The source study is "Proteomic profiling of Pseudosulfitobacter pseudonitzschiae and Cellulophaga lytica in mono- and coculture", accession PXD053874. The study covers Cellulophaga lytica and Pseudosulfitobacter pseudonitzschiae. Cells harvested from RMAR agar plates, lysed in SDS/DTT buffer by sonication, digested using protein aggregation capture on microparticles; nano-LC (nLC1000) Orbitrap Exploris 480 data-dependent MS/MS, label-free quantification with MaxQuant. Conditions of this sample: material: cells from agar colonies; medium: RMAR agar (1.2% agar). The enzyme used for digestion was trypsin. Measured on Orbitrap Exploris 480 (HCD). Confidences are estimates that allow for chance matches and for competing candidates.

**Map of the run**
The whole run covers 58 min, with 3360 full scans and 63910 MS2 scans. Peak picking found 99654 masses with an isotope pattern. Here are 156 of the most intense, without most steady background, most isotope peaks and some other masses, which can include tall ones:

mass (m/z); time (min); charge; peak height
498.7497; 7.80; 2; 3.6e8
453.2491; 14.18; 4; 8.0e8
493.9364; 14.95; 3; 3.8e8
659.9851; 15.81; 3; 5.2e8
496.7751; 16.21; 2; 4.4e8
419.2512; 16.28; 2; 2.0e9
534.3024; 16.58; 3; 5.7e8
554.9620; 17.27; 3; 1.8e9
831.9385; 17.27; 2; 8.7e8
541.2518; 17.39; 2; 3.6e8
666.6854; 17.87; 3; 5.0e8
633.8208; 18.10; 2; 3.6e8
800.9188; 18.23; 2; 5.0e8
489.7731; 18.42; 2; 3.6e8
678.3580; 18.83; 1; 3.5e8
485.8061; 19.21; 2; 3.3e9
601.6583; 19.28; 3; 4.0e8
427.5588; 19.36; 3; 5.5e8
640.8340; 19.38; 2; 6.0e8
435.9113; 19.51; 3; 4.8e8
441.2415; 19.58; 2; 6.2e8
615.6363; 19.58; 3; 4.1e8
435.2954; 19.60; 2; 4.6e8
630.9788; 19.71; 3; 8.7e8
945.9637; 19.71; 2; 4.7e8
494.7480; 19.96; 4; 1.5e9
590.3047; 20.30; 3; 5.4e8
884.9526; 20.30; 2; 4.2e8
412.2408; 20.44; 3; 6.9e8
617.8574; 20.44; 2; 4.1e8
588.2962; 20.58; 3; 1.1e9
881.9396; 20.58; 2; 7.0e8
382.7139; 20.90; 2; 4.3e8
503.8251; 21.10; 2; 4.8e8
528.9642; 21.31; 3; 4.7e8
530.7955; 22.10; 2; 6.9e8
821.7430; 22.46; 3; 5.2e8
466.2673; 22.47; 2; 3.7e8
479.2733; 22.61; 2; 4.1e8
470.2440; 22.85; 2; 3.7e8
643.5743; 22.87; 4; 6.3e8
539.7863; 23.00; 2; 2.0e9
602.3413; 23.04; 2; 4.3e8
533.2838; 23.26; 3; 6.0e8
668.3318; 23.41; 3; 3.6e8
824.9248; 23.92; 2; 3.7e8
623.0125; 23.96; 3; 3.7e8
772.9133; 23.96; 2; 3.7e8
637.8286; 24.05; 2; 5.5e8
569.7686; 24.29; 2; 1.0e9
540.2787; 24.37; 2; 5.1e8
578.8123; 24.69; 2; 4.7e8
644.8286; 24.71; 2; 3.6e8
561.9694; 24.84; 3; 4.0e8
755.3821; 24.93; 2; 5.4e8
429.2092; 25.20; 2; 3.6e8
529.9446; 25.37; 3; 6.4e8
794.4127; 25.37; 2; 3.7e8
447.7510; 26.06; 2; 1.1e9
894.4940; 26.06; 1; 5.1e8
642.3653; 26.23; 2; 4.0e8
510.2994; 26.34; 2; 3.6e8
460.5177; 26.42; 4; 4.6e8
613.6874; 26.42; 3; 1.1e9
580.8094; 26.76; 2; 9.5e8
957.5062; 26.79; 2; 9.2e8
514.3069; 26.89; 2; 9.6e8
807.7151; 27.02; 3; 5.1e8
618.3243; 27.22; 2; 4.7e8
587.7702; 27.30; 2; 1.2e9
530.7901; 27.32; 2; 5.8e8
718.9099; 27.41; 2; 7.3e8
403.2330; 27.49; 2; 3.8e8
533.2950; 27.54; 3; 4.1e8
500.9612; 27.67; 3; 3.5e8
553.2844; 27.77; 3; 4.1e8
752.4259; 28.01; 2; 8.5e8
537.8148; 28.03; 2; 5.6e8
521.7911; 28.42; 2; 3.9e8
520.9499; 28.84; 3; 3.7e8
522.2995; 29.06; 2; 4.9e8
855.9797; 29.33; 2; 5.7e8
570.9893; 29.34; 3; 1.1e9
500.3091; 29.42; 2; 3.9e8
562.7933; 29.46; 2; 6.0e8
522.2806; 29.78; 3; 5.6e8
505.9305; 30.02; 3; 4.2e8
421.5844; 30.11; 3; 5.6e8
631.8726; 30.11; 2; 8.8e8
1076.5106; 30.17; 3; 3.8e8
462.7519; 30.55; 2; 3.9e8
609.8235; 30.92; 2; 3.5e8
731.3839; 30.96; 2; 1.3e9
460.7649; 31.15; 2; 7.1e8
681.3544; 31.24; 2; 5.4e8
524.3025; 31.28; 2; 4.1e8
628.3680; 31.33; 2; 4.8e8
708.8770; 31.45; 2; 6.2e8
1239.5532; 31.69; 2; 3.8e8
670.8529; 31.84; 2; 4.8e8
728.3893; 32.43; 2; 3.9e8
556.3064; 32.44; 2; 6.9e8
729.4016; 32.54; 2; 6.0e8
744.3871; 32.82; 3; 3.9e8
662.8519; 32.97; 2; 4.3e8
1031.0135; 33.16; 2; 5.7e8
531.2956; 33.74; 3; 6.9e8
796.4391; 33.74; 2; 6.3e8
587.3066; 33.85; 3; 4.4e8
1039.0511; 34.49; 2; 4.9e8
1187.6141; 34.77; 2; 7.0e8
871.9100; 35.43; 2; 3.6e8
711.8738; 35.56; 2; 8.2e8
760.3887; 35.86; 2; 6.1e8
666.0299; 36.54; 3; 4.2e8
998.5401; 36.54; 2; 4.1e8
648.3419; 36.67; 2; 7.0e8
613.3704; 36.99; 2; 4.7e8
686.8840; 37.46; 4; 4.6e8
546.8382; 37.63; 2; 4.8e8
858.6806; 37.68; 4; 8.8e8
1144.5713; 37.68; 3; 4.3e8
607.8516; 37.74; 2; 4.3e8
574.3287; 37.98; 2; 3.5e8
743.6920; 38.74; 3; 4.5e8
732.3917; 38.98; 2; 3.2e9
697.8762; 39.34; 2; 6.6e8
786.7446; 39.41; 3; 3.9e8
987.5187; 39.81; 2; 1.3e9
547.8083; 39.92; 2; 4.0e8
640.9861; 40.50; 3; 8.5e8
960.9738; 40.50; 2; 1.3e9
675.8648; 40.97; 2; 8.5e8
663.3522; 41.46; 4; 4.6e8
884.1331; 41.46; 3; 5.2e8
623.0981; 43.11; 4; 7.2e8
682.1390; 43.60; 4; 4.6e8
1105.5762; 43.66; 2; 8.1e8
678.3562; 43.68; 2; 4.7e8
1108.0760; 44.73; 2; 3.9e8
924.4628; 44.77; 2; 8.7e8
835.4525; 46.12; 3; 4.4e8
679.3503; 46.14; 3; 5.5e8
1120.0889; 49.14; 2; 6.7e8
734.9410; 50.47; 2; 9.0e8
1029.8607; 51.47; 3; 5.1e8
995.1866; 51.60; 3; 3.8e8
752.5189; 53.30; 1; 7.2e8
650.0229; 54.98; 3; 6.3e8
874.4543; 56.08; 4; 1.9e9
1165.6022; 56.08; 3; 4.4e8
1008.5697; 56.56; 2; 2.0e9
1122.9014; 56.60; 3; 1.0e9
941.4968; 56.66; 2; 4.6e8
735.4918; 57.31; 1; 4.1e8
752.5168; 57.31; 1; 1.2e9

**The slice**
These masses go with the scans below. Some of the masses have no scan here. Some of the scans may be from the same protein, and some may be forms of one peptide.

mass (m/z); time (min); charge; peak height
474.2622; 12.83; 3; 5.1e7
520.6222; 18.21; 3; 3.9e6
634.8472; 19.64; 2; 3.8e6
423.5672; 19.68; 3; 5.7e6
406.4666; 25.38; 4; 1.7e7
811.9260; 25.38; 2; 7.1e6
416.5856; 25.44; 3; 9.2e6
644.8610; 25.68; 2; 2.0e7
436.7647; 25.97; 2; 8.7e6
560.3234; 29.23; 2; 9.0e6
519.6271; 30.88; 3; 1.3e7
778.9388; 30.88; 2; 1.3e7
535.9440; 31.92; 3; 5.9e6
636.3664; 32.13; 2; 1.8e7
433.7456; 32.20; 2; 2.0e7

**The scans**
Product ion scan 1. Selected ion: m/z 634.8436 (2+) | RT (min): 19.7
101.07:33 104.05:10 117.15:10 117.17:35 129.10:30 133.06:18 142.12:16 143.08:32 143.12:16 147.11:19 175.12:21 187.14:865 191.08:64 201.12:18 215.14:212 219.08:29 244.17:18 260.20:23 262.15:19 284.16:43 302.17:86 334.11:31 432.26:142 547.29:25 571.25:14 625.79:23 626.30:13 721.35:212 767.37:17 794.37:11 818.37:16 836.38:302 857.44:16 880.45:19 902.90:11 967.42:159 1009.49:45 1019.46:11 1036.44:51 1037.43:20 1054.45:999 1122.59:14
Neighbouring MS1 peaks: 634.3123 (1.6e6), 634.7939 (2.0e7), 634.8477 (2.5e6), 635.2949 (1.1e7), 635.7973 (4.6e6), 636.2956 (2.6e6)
Proposed peptides: {"SPDRDPVIEIK": 0.90}
Peak identities:
147.11 y(1) +K
260.20 y(2) +I
571.25 b(5)
767.37 b(7) +PV
880.45 b(8) +I
1009.49 b(9) +E
1122.59 b(10) +I
129.10 y(1)-H2O
Probably co-isolated: TISMDSSDGLSR, charge 2, m/z 634.79; its peaks: y(1) 175.12, b(2) 215.14, y(2) 262.15, b(3) 302.17, y(4) 432.26, y(5) 547.29, y(7) 721.35, y(8) 836.38, y(9) 967.42, y(10) 1054.45

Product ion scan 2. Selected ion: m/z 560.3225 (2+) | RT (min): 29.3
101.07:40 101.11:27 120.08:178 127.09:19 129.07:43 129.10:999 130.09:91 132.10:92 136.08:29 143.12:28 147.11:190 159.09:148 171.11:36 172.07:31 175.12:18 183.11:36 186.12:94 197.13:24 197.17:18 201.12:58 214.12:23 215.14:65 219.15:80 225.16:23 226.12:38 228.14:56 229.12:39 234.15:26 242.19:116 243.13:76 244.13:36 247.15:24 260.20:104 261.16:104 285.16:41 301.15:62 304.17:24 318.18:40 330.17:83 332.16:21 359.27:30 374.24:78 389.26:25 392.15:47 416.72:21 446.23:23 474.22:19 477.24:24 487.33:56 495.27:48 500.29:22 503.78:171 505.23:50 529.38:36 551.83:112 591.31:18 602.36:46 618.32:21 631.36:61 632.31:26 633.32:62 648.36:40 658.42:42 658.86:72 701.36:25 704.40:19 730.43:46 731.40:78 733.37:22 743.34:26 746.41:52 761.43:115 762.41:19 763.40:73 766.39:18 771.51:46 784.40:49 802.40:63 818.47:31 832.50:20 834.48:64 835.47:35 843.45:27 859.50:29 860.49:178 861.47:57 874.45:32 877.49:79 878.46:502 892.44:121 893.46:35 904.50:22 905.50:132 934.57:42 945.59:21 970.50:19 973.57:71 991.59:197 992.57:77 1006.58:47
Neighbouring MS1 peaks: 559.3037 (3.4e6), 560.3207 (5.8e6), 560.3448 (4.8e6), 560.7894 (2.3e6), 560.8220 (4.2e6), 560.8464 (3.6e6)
Proposed peptides: {"LKFEDILNK": 0.90}
Peak identities:
147.11 y(1) +K
261.16 y(2) +N
374.24 y(3) +L
487.33 y(4) +I
602.36 y(5) +D
731.40 y(6) +E
878.46 y(7) +F
1006.58 y(8) +K
503.78 y(8)^2+
242.19 b(2) +LK
389.26 b(3) +F
633.32 b(5) +ED
746.41 b(6) +I
859.50 b(7) +L
129.10 y(1)-H2O
130.09 y(1)-NH3
244.13 y(2)-NH3
495.27 y(8)-NH3^2+
225.16 b(2)-NH3
500.29 b(4)-H2O
505.23 internal FEDI
101.11 immonium K
120.08 immonium F
Probably co-isolated: GAVEDKTTWL, charge 2, m/z 560.29; its peaks: b(2) 129.07, y(1) 132.10, b(3) 228.14, y(2) 318.18, y(6) 763.40, b(8) 802.40, y(7) 892.44

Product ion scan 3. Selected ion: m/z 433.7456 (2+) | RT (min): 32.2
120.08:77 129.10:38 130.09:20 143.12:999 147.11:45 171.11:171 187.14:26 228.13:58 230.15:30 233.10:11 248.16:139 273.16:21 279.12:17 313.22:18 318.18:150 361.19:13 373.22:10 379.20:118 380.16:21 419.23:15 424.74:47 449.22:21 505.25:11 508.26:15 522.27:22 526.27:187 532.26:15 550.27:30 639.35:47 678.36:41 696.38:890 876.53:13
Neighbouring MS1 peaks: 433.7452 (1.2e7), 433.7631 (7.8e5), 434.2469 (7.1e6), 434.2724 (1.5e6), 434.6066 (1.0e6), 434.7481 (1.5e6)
Proposed peptides: {"GIGLFMTK": 0.99}
Peak identities:
147.11 y(1) +K
248.16 y(2) +T
379.20 y(3) +M
526.27 y(4) +F
639.35 y(5) +L
696.38 y(6) +G
171.11 b(2) +GI
228.13 b(3) +G
129.10 y(1)-H2O
130.09 y(1)-NH3
230.15 y(2)-H2O
361.19 y(3)-H2O
508.26 y(4)-H2O
678.36 y(6)-H2O
143.12 a(2)
424.74 parent-H2O^2+
233.10 internal MT
279.12 internal FM
318.18 internal GLF
449.22 internal GLFM
120.08 immonium F

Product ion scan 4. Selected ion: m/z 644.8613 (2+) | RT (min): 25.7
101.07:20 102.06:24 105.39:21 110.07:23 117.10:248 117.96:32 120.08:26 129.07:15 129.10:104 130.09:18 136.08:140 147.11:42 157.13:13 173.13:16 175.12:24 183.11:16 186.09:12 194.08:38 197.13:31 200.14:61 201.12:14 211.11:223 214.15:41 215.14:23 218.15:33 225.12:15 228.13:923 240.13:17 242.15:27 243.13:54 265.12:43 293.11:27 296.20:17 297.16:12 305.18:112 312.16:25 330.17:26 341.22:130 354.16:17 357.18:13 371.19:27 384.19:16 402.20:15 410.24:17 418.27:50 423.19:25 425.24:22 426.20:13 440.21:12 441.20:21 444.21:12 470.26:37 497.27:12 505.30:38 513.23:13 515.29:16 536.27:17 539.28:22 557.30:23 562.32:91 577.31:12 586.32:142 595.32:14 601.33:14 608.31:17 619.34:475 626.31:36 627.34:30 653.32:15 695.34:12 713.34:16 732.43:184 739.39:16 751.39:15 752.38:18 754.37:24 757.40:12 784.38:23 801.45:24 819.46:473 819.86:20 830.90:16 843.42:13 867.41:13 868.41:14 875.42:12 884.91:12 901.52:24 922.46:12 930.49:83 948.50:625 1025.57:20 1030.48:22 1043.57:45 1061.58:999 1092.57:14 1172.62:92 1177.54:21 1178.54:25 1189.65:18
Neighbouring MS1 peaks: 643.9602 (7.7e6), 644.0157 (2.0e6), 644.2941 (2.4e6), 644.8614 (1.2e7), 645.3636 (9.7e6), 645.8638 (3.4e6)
Proposed peptides: {"VQIESLGGSISAK": 0.99}
Peak identities:
147.11 y(1) +K
218.15 y(2) +A
305.18 y(3) +S
418.27 y(4) +I
505.30 y(5) +S
562.32 y(6) +G
619.34 y(7) +G
732.43 y(8) +L
819.46 y(9) +S
948.50 y(10) +E
1061.58 y(11) +I
1189.65 y(12) +Q
595.32 y(12)^2+
228.13 b(2) +VQ
341.22 b(3) +I
470.26 b(4) +E
557.30 b(5) +S
129.10 y(1)-H2O
130.09 y(1)-NH3
201.12 y(2)-NH3
601.33 y(7)-H2O
801.45 y(9)-H2O
930.49 y(10)-H2O
1043.57 y(11)-H2O
1172.62 y(12)-NH3
586.32 y(12)-H2O^2+
211.11 b(2)-NH3
539.28 b(5)-H2O
200.14 a(2)
214.15 internal QI-CO
215.14 internal IE-CO
225.12 internal IE-H2O
242.15 internal QI
243.13 internal IE
312.16 internal IES-H2O
330.17 internal IES
371.19 internal QIE
101.07 immonium Q
102.06 immonium E

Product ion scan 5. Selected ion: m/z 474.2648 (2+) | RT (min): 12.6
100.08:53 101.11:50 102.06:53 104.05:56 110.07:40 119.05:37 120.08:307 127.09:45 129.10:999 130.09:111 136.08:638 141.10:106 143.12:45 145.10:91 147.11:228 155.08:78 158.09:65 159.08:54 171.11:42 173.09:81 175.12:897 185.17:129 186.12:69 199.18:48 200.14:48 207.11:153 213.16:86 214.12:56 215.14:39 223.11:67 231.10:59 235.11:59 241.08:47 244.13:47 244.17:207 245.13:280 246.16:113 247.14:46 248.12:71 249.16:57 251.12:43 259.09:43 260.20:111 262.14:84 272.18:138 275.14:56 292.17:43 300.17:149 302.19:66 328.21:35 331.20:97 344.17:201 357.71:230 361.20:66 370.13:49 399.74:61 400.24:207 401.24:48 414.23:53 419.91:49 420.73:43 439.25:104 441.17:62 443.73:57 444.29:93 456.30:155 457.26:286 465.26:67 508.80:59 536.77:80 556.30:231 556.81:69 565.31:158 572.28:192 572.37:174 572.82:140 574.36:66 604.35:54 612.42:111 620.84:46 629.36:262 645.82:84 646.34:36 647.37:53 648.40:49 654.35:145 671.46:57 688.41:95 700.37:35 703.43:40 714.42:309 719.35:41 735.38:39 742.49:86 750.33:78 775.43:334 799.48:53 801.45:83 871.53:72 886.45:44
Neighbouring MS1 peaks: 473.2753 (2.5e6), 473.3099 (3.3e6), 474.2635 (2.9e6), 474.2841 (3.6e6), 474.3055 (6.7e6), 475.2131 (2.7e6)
Proposed peptides: unassigned

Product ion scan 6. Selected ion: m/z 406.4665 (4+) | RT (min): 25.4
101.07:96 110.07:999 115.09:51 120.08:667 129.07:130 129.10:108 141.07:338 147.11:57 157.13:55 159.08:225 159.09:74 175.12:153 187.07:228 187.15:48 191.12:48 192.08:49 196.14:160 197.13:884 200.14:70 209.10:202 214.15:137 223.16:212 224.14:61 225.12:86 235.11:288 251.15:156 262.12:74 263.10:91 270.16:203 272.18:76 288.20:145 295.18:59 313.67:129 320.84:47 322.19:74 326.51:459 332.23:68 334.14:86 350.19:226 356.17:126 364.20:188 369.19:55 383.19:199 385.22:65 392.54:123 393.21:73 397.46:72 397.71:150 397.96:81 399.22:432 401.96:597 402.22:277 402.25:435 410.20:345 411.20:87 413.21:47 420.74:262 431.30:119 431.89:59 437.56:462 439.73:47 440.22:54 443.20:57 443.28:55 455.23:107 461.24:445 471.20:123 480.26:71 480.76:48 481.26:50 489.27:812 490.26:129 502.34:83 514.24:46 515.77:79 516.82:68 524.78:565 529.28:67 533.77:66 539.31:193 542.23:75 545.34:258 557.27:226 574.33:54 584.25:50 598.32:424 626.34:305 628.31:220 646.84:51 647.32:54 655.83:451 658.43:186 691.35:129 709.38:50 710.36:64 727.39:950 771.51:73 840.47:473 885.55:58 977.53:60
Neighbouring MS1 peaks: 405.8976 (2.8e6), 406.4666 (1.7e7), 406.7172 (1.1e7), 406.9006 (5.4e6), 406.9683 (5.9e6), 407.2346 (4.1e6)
Proposed peptides: {"QLADFAHITSHNLR": 0.99}
Peak identities:
175.12 y(1) +R
288.20 y(2) +L
402.25 y(3) +N
539.31 y(4) +H
270.16 y(4)^2+
626.34 y(5) +S
313.67 y(5)^2+
727.39 y(6) +T
364.20 y(6)^2+
840.47 y(7) +I
420.74 y(7)^2+
977.53 y(8) +H
489.27 y(8)^2+
326.51 y(8)^3+
524.78 y(9)^2+ +A
350.19 y(9)^3+
598.32 y(10)^2+ +F
399.22 y(10)^3+
655.83 y(11)^2+ +D
437.56 y(11)^3+
691.35 y(12)^2+ +A
461.24 y(12)^3+
385.22 y(3)-NH3
709.38 y(6)-H2O
710.36 y(6)-NH3
480.26 y(8)-H2O^2+
480.76 y(8)-NH3^2+
646.84 y(11)-H2O^2+
647.32 y(11)-NH3^2+
224.14 b(2)-H2O
225.12 b(2)-NH3
295.18 b(3)-H2O
410.20 b(4)-H2O
557.27 b(5)-H2O
628.31 b(6)-H2O
383.19 b(7)-H2O^2+
439.73 b(8)-H2O^2+
440.22 b(8)-NH3^2+
533.77 b(10)-H2O^2+
101.07 a(1)
214.15 a(2)
401.96 parent-H2O^4+
209.10 internal AH
223.16 internal HI-CO
235.11 internal DF-CO
251.15 internal HI
263.10 internal DF
322.19 internal AHI
356.17 internal FAH
471.20 internal DFAH
110.07 immonium H
120.08 immonium F
402.22 parent-H2O^4+ isotope
Probably co-isolated: ADFNLIGNVKK, charge 3, m/z 406.90; its peaks: y(1) 147.11, b(2) 187.07, b(3) 334.14, y(5) 545.34, y(6) 658.43, y(7) 771.51, y(8) 885.55

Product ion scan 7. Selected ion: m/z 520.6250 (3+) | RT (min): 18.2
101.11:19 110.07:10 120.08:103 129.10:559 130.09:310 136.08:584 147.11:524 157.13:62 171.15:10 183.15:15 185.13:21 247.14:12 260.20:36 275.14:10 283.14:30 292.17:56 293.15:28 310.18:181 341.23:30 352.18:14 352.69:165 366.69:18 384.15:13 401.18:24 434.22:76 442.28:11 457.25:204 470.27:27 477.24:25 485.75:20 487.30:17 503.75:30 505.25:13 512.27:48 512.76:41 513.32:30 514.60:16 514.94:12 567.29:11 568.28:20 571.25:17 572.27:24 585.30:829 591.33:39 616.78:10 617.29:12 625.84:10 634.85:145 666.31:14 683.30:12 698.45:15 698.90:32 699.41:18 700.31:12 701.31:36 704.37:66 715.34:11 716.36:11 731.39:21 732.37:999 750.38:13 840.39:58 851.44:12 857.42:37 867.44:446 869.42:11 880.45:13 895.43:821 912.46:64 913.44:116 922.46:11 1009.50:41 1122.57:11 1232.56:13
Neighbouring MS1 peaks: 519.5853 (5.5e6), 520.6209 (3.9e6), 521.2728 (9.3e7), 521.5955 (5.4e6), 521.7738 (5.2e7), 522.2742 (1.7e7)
Proposed peptides: {"YKSPDRDPVIEIK": 0.90}
Peak identities:
147.11 y(1) +K
260.20 y(2) +I
591.33 y(10)^2+
634.85 y(11)^2+ +S
698.90 y(12)^2+ +K
292.17 b(2) +YK
129.10 y(1)-H2O
130.09 y(1)-NH3
625.84 y(11)-H2O^2+
275.14 b(2)-NH3
514.94 parent-NH3^3+
101.11 immonium K
136.08 immonium Y
Probably co-isolated: ALREDFYK, charge 2, m/z 521.27; its peaks: b(2) 185.13, y(2) 310.18, b(3) 341.23, y(3) 457.25, b(4) 470.27, y(4) 572.27, b(5) 585.30, y(5) 701.31, b(6) 732.37, y(6) 857.42, b(7) 895.43

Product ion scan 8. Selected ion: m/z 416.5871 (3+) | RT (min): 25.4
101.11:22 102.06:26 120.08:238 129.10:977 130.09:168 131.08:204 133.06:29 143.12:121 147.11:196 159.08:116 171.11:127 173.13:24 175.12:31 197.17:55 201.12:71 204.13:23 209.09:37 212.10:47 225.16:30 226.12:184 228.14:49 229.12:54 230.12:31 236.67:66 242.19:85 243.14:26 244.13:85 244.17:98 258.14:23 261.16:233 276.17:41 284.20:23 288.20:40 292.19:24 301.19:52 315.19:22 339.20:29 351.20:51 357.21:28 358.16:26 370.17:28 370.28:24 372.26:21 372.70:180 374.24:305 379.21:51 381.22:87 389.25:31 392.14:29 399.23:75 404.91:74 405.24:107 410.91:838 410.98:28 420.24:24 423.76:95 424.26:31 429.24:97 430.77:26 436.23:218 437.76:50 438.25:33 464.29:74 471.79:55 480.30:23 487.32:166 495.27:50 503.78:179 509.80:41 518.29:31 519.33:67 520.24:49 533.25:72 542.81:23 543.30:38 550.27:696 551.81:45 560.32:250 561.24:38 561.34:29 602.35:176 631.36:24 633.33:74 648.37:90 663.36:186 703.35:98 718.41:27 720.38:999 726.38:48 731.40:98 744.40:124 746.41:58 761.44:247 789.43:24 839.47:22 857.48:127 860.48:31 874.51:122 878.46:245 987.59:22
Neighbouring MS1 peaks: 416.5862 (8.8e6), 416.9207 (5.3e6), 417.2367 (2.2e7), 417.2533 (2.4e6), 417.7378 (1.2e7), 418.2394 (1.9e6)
Against scan 2, this peptide measures about 128.11 Da heavier. Shared peaks include scan 2's y(1), y(2), y(3), y(4), y(5), y(6), y(7) and y(8)^2+. Shifted by that mass: scan 2's b(6) to 874.51 (b(7) here), b(7) to 987.59 (b(8) here).
Proposed peptides: {"KLKFEDILNK": 0.90}
Peak identities:
147.11 y(1) +K
261.16 y(2) +N
131.08 y(2)^2+
374.24 y(3) +L
487.32 y(4) +I
244.17 y(4)^2+
602.35 y(5) +D
731.40 y(6) +E
878.46 y(7) +F
503.78 y(8)^2+ +K
560.32 y(9)^2+ +L
242.19 b(2) +KL
370.28 b(3) +K
381.22 b(6)^2+ +FED
874.51 b(7) +I
437.76 b(7)^2+
987.59 b(8) +L
129.10 y(1)-H2O
130.09 y(1)-NH3
244.13 y(2)-NH3
357.21 y(3)-NH3
495.27 y(8)-NH3^2+
551.81 y(9)-NH3^2+
225.16 b(2)-NH3
315.19 b(5)-NH3^2+
744.40 b(6)-NH3
372.70 b(6)-NH3^2+
857.48 b(7)-NH3
429.24 b(7)-NH3^2+
542.81 b(9)-NH3^2+
101.11 a(1)
410.91 parent-NH3^3+
201.12 internal DI-CO
228.14 internal LN
229.12 internal DI
276.17 internal KF
358.16 internal EDI
389.25 internal LKF
520.24 internal KFED
102.06 immonium E
120.08 immonium F
Probably co-isolated: IGINGFGR, charge 2, m/z 417.24; its peaks: b(2) 171.11, y(1) 175.12, b(3) 284.20, y(3) 379.21, y(4) 436.23, y(5) 550.27, y(6) 663.36, y(7) 720.38

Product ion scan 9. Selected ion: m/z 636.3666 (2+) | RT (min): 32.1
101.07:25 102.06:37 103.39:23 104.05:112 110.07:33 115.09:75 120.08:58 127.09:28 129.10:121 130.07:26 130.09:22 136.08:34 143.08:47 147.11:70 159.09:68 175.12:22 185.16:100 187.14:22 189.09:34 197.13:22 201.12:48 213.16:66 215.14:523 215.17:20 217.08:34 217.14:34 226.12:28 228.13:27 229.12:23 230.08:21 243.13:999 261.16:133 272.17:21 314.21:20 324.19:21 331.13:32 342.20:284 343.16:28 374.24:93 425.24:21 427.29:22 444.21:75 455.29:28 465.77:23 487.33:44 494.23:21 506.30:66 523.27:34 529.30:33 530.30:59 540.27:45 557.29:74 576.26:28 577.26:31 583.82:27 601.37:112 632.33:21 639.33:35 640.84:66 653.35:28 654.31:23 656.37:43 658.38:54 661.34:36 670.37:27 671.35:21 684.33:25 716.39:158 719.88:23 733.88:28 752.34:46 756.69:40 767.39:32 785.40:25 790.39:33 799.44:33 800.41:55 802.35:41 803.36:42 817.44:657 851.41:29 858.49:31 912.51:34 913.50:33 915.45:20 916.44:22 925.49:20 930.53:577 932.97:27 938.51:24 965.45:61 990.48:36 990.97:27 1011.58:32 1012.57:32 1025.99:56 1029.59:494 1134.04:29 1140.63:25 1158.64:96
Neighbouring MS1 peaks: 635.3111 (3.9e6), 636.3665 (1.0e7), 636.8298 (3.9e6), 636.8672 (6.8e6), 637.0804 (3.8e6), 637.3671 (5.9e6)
Proposed peptides: {"LEVLTDNLLNK": 0.99}
Peak identities:
147.11 y(1) +K
261.16 y(2) +N
374.24 y(3) +L
487.33 y(4) +L
601.37 y(5) +N
716.39 y(6) +D
817.44 y(7) +T
930.53 y(8) +L
465.77 y(8)^2+
1029.59 y(9) +V
1158.64 y(10) +E
243.13 b(2) +LE
342.20 b(3) +V
455.29 b(4) +L
785.40 b(7) +TDN
129.10 y(1)-H2O
130.09 y(1)-NH3
800.41 y(7)-NH3
912.51 y(8)-H2O
913.50 y(8)-NH3
1012.57 y(9)-NH3
506.30 y(9)-H2O^2+
1140.63 y(10)-H2O
324.19 b(3)-H2O
653.35 b(6)-H2O
767.39 b(7)-H2O
215.14 a(2)
314.21 a(3)
427.29 a(4)
185.16 internal VL-CO
189.09 internal TD-CO
201.12 internal EV-CO
213.16 internal VL
217.08 internal TD
228.13 internal NL
229.12 internal EV
230.08 internal DN
331.13 internal TDN
343.16 internal DNL
444.21 internal LTDN
102.06 immonium E
Probably co-isolated: HFQYPEIAQEMGIQGR, charge 3, m/z 635.31; its peaks: y(1) 175.12, y(5) 530.30, b(4) 576.26, y(6) 661.34, y(7) 790.39, b(6) 802.35

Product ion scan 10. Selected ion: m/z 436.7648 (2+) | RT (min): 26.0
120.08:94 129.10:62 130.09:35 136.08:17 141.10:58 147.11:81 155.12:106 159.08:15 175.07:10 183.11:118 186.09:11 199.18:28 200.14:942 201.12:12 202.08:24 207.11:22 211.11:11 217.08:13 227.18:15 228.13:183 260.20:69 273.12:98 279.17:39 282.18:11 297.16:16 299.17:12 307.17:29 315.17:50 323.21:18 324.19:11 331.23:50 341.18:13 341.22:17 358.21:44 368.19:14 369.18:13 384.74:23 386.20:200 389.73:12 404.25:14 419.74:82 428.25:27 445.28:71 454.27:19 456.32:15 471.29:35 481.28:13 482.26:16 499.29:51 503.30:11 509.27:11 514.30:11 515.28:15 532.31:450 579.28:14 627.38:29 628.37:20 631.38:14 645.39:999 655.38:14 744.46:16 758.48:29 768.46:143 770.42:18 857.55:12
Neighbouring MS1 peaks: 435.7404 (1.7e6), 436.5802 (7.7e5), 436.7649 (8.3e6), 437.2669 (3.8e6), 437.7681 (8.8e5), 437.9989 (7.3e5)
Proposed peptides: {"NIISNALK": 0.25, "NLLSNALK": 0.25, "NLISNAIK": 0.25, "NLLSNAIK": 0.25}
Peak identities (best match):
147.11 y(1) +K
260.20 y(2) +L
331.23 y(3) +A
445.28 y(4) +N
532.31 y(5) +S
645.39 y(6) +I
758.48 y(7) +I
228.13 b(2) +NI
341.22 b(3) +I
428.25 b(4) +S
129.10 y(1)-H2O
130.09 y(1)-NH3
514.30 y(5)-H2O
515.28 y(5)-NH3
627.38 y(6)-H2O
628.37 y(6)-NH3
211.11 b(2)-NH3
324.19 b(3)-NH3
200.14 a(2)
183.11 internal IS-H2O
186.09 internal NA
199.18 internal II-CO
201.12 internal IS
202.08 internal SN
227.18 internal II
273.12 internal SNA
297.16 internal ISN-H2O
299.17 internal NAL
315.17 internal ISN
386.20 internal ISNA

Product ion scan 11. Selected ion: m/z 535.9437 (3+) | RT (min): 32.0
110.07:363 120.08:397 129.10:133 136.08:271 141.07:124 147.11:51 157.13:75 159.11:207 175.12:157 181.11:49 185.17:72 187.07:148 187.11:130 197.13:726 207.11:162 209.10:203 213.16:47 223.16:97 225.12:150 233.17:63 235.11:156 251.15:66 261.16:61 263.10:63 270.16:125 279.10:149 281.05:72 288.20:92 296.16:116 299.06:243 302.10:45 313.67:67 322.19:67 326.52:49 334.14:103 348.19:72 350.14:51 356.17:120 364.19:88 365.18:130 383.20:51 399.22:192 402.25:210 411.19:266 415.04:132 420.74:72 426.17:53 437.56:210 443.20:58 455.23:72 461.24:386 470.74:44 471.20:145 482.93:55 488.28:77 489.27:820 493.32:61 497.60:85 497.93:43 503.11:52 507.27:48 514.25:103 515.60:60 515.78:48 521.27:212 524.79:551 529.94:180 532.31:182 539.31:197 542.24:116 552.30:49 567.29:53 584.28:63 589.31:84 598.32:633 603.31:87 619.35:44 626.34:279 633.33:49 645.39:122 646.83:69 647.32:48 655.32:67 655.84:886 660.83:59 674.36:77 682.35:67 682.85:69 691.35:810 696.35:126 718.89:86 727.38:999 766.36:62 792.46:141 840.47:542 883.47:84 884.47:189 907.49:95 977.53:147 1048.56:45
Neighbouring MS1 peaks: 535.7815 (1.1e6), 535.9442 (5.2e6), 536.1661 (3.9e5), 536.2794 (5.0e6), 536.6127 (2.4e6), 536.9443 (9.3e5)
Relative to scan 6, this peptide measures about 17.03 Da lighter. The peaks in common include scan 6's y(8), y(8)^2+, y(9)^2+, y(10)^2+, y(11)^2+, y(11)^3+, y(12)^2+ and y(12)^3+.
Proposed peptides: {"[Gln->pyro-Glu]-QLADFAHITSHNLR": 0.99}
Peak identities:
175.12 y(1) +R
288.20 y(2) +L
402.25 y(3) +N
539.31 y(4) +H
270.16 y(4)^2+
626.34 y(5) +S
313.67 y(5)^2+
727.38 y(6) +T
364.19 y(6)^2+
840.47 y(7) +I
420.74 y(7)^2+
977.53 y(8) +H
489.27 y(8)^2+
1048.56 y(9) +A
524.79 y(9)^2+
598.32 y(10)^2+ +F
655.84 y(11)^2+ +D
437.56 y(11)^3+
691.35 y(12)^2+ +A
461.24 y(12)^3+
225.12 b(2) +[Gln->pyro-Glu]-QL
296.16 b(3) +A
411.19 b(4) +D
766.36 b(7) +FAH
515.78 y(9)-H2O^2+
589.31 y(10)-H2O^2+
646.83 y(11)-H2O^2+
647.32 y(11)-NH3^2+
682.35 y(12)-H2O^2+
207.11 b(2)-H2O
197.13 a(2)
529.94 parent-H2O^3+
181.11 internal AH-CO
187.07 internal AD
209.10 internal AH
223.16 internal HI-CO
235.11 internal DF-CO
251.15 internal HI
263.10 internal DF
322.19 internal AHI
334.14 internal ADF
356.17 internal FAH
471.20 internal DFAH
110.07 immonium H
120.08 immonium F
682.85 y(12)-H2O^2+ isotope

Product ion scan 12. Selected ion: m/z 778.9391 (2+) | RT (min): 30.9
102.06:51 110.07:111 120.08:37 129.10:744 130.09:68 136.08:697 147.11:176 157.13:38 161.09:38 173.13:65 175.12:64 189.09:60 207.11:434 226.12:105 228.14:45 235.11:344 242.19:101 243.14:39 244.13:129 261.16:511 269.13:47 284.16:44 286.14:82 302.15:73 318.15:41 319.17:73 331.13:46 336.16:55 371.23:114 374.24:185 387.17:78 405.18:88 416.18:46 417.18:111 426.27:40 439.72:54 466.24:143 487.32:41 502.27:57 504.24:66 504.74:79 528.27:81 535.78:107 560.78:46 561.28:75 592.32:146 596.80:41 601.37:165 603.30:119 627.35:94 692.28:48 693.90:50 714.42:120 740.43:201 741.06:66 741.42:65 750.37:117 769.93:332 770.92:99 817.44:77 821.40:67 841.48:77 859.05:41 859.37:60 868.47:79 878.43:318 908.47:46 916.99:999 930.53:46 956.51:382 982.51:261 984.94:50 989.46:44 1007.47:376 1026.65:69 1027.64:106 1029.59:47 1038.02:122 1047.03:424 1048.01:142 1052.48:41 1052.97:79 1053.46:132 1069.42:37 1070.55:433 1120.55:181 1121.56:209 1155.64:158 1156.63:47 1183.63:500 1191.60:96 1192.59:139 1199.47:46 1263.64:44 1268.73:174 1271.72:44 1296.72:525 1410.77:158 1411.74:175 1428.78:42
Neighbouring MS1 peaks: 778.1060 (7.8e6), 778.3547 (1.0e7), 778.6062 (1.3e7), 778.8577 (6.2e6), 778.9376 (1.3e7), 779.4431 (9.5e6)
Relative to scan 9, the neutral mass is about 285.15 Da heavier. Recurring here: that scan's y(1), y(2), y(3), y(4), y(5), y(7), y(8) and y(9). Moved by the same mass: that scan's b(2) to 528.27 (b(4) here), b(3) to 627.35 (b(5) here), b(4) to 740.43 (b(6) here), b(7) to 1070.55 (b(9) here).
Proposed peptides: {"ERLEVLTDNLLNK": 0.99}
Peak identities:
147.11 y(1) +K
261.16 y(2) +N
374.24 y(3) +L
487.32 y(4) +L
601.37 y(5) +N
817.44 y(7) +TD
930.53 y(8) +L
1029.59 y(9) +V
1271.72 y(11) +LE
714.42 y(12)^2+ +R
528.27 b(4)
627.35 b(5) +V
740.43 b(6) +L
841.48 b(7) +T
956.51 b(8) +D
1070.55 b(9) +N
535.78 b(9)^2+
1183.63 b(10) +L
592.32 b(10)^2+
1296.72 b(11) +L
1410.77 b(12) +N
129.10 y(1)-H2O
130.09 y(1)-NH3
243.14 y(2)-H2O
244.13 y(2)-NH3
269.13 b(2)-NH3
102.06 a(1)
1155.64 a(10)
1268.73 a(11)
769.93 parent-H2O^2+
331.13 internal TDN

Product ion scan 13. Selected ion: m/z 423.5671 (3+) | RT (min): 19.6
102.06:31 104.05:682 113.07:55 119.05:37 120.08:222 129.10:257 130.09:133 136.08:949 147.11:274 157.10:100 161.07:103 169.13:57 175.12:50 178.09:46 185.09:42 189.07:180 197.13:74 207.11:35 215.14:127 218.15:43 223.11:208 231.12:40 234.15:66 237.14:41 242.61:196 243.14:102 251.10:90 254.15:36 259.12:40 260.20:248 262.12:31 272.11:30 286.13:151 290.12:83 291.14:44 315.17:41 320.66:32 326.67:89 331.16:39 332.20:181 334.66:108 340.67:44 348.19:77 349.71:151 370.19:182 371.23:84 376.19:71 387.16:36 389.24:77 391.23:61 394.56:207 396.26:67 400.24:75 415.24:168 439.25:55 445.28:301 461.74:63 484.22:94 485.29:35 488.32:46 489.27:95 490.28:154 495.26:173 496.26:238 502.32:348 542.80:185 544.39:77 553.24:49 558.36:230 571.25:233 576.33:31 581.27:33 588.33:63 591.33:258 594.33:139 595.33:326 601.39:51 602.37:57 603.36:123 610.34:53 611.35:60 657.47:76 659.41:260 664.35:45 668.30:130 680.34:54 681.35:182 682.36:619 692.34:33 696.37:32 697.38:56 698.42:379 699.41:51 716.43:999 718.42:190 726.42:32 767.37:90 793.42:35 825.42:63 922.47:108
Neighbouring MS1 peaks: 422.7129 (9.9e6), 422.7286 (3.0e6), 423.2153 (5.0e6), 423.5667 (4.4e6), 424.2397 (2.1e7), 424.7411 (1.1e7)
Same neutral mass as scan 1, in a different charge state and at about the same time. Recurring here: that scan's b(5), b(7), y(1) and y(2).
Proposed peptides: {"SPDRDPVIEIK": 0.99}
Peak identities:
147.11 y(1) +K
260.20 y(2) +I
389.24 y(3) +E
502.32 y(4) +I
601.39 y(5) +V
485.29 y(8)^2+ +RDP
542.80 y(9)^2+ +D
591.33 y(10)^2+ +P
394.56 y(10)^3+
185.09 b(2) +SP
571.25 b(5) +DRD
286.13 b(5)^2+
668.30 b(6) +P
334.66 b(6)^2+
767.37 b(7) +V
129.10 y(1)-H2O
130.09 y(1)-NH3
371.23 y(3)-H2O
553.24 b(5)-H2O
157.10 a(2)
102.06 immonium E
Probably co-isolated: MGTLLNAK, charge 2, m/z 424.24; its peaks: b(2) 189.07, y(2) 218.15, b(3) 290.12, y(4) 445.28, y(5) 558.36, y(6) 659.41, y(7) 716.43

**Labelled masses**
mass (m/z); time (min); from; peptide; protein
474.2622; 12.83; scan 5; unlabelled; -
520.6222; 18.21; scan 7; YKSPDRDPVIEIK; histidine kinase (F0REJ6)
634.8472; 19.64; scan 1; SPDRDPVIEIK; histidine kinase (F0REJ6)
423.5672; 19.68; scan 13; SPDRDPVIEIK; histidine kinase (F0REJ6)
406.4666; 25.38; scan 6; QLADFAHITSHNLR; histidine kinase (F0REJ6)
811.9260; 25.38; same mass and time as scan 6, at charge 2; QLADFAHITSHNLR; histidine kinase (F0REJ6)
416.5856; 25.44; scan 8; KLKFEDILNK; histidine kinase (F0REJ6)
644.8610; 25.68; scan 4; VQIESLGGSISAK; histidine kinase (F0REJ6)
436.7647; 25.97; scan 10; NIISNALK (I or L uncertain); histidine kinase (F0REJ6)
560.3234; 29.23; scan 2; LKFEDILNK; histidine kinase (F0REJ6)
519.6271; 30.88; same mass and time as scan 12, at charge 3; ERLEVLTDNLLNK; histidine kinase (F0REJ6)
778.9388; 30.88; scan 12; ERLEVLTDNLLNK; histidine kinase (F0REJ6)
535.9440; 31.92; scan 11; [Gln->pyro-Glu]-QLADFAHITSHNLR; histidine kinase (F0REJ6)
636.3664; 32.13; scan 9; LEVLTDNLLNK; histidine kinase (F0REJ6)
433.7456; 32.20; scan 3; GIGLFMTK; histidine kinase (F0REJ6)

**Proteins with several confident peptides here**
- Scans 1, 2, 3, 4, 6, 7, 8, 9, 10, 11, 12 and 13: 10 peptides of histidine kinase (Celly_3194, F0REJ6). These scans cover residues 532-544, 547-560, 619-628, 667-687 and 730-750 of its 764 residues.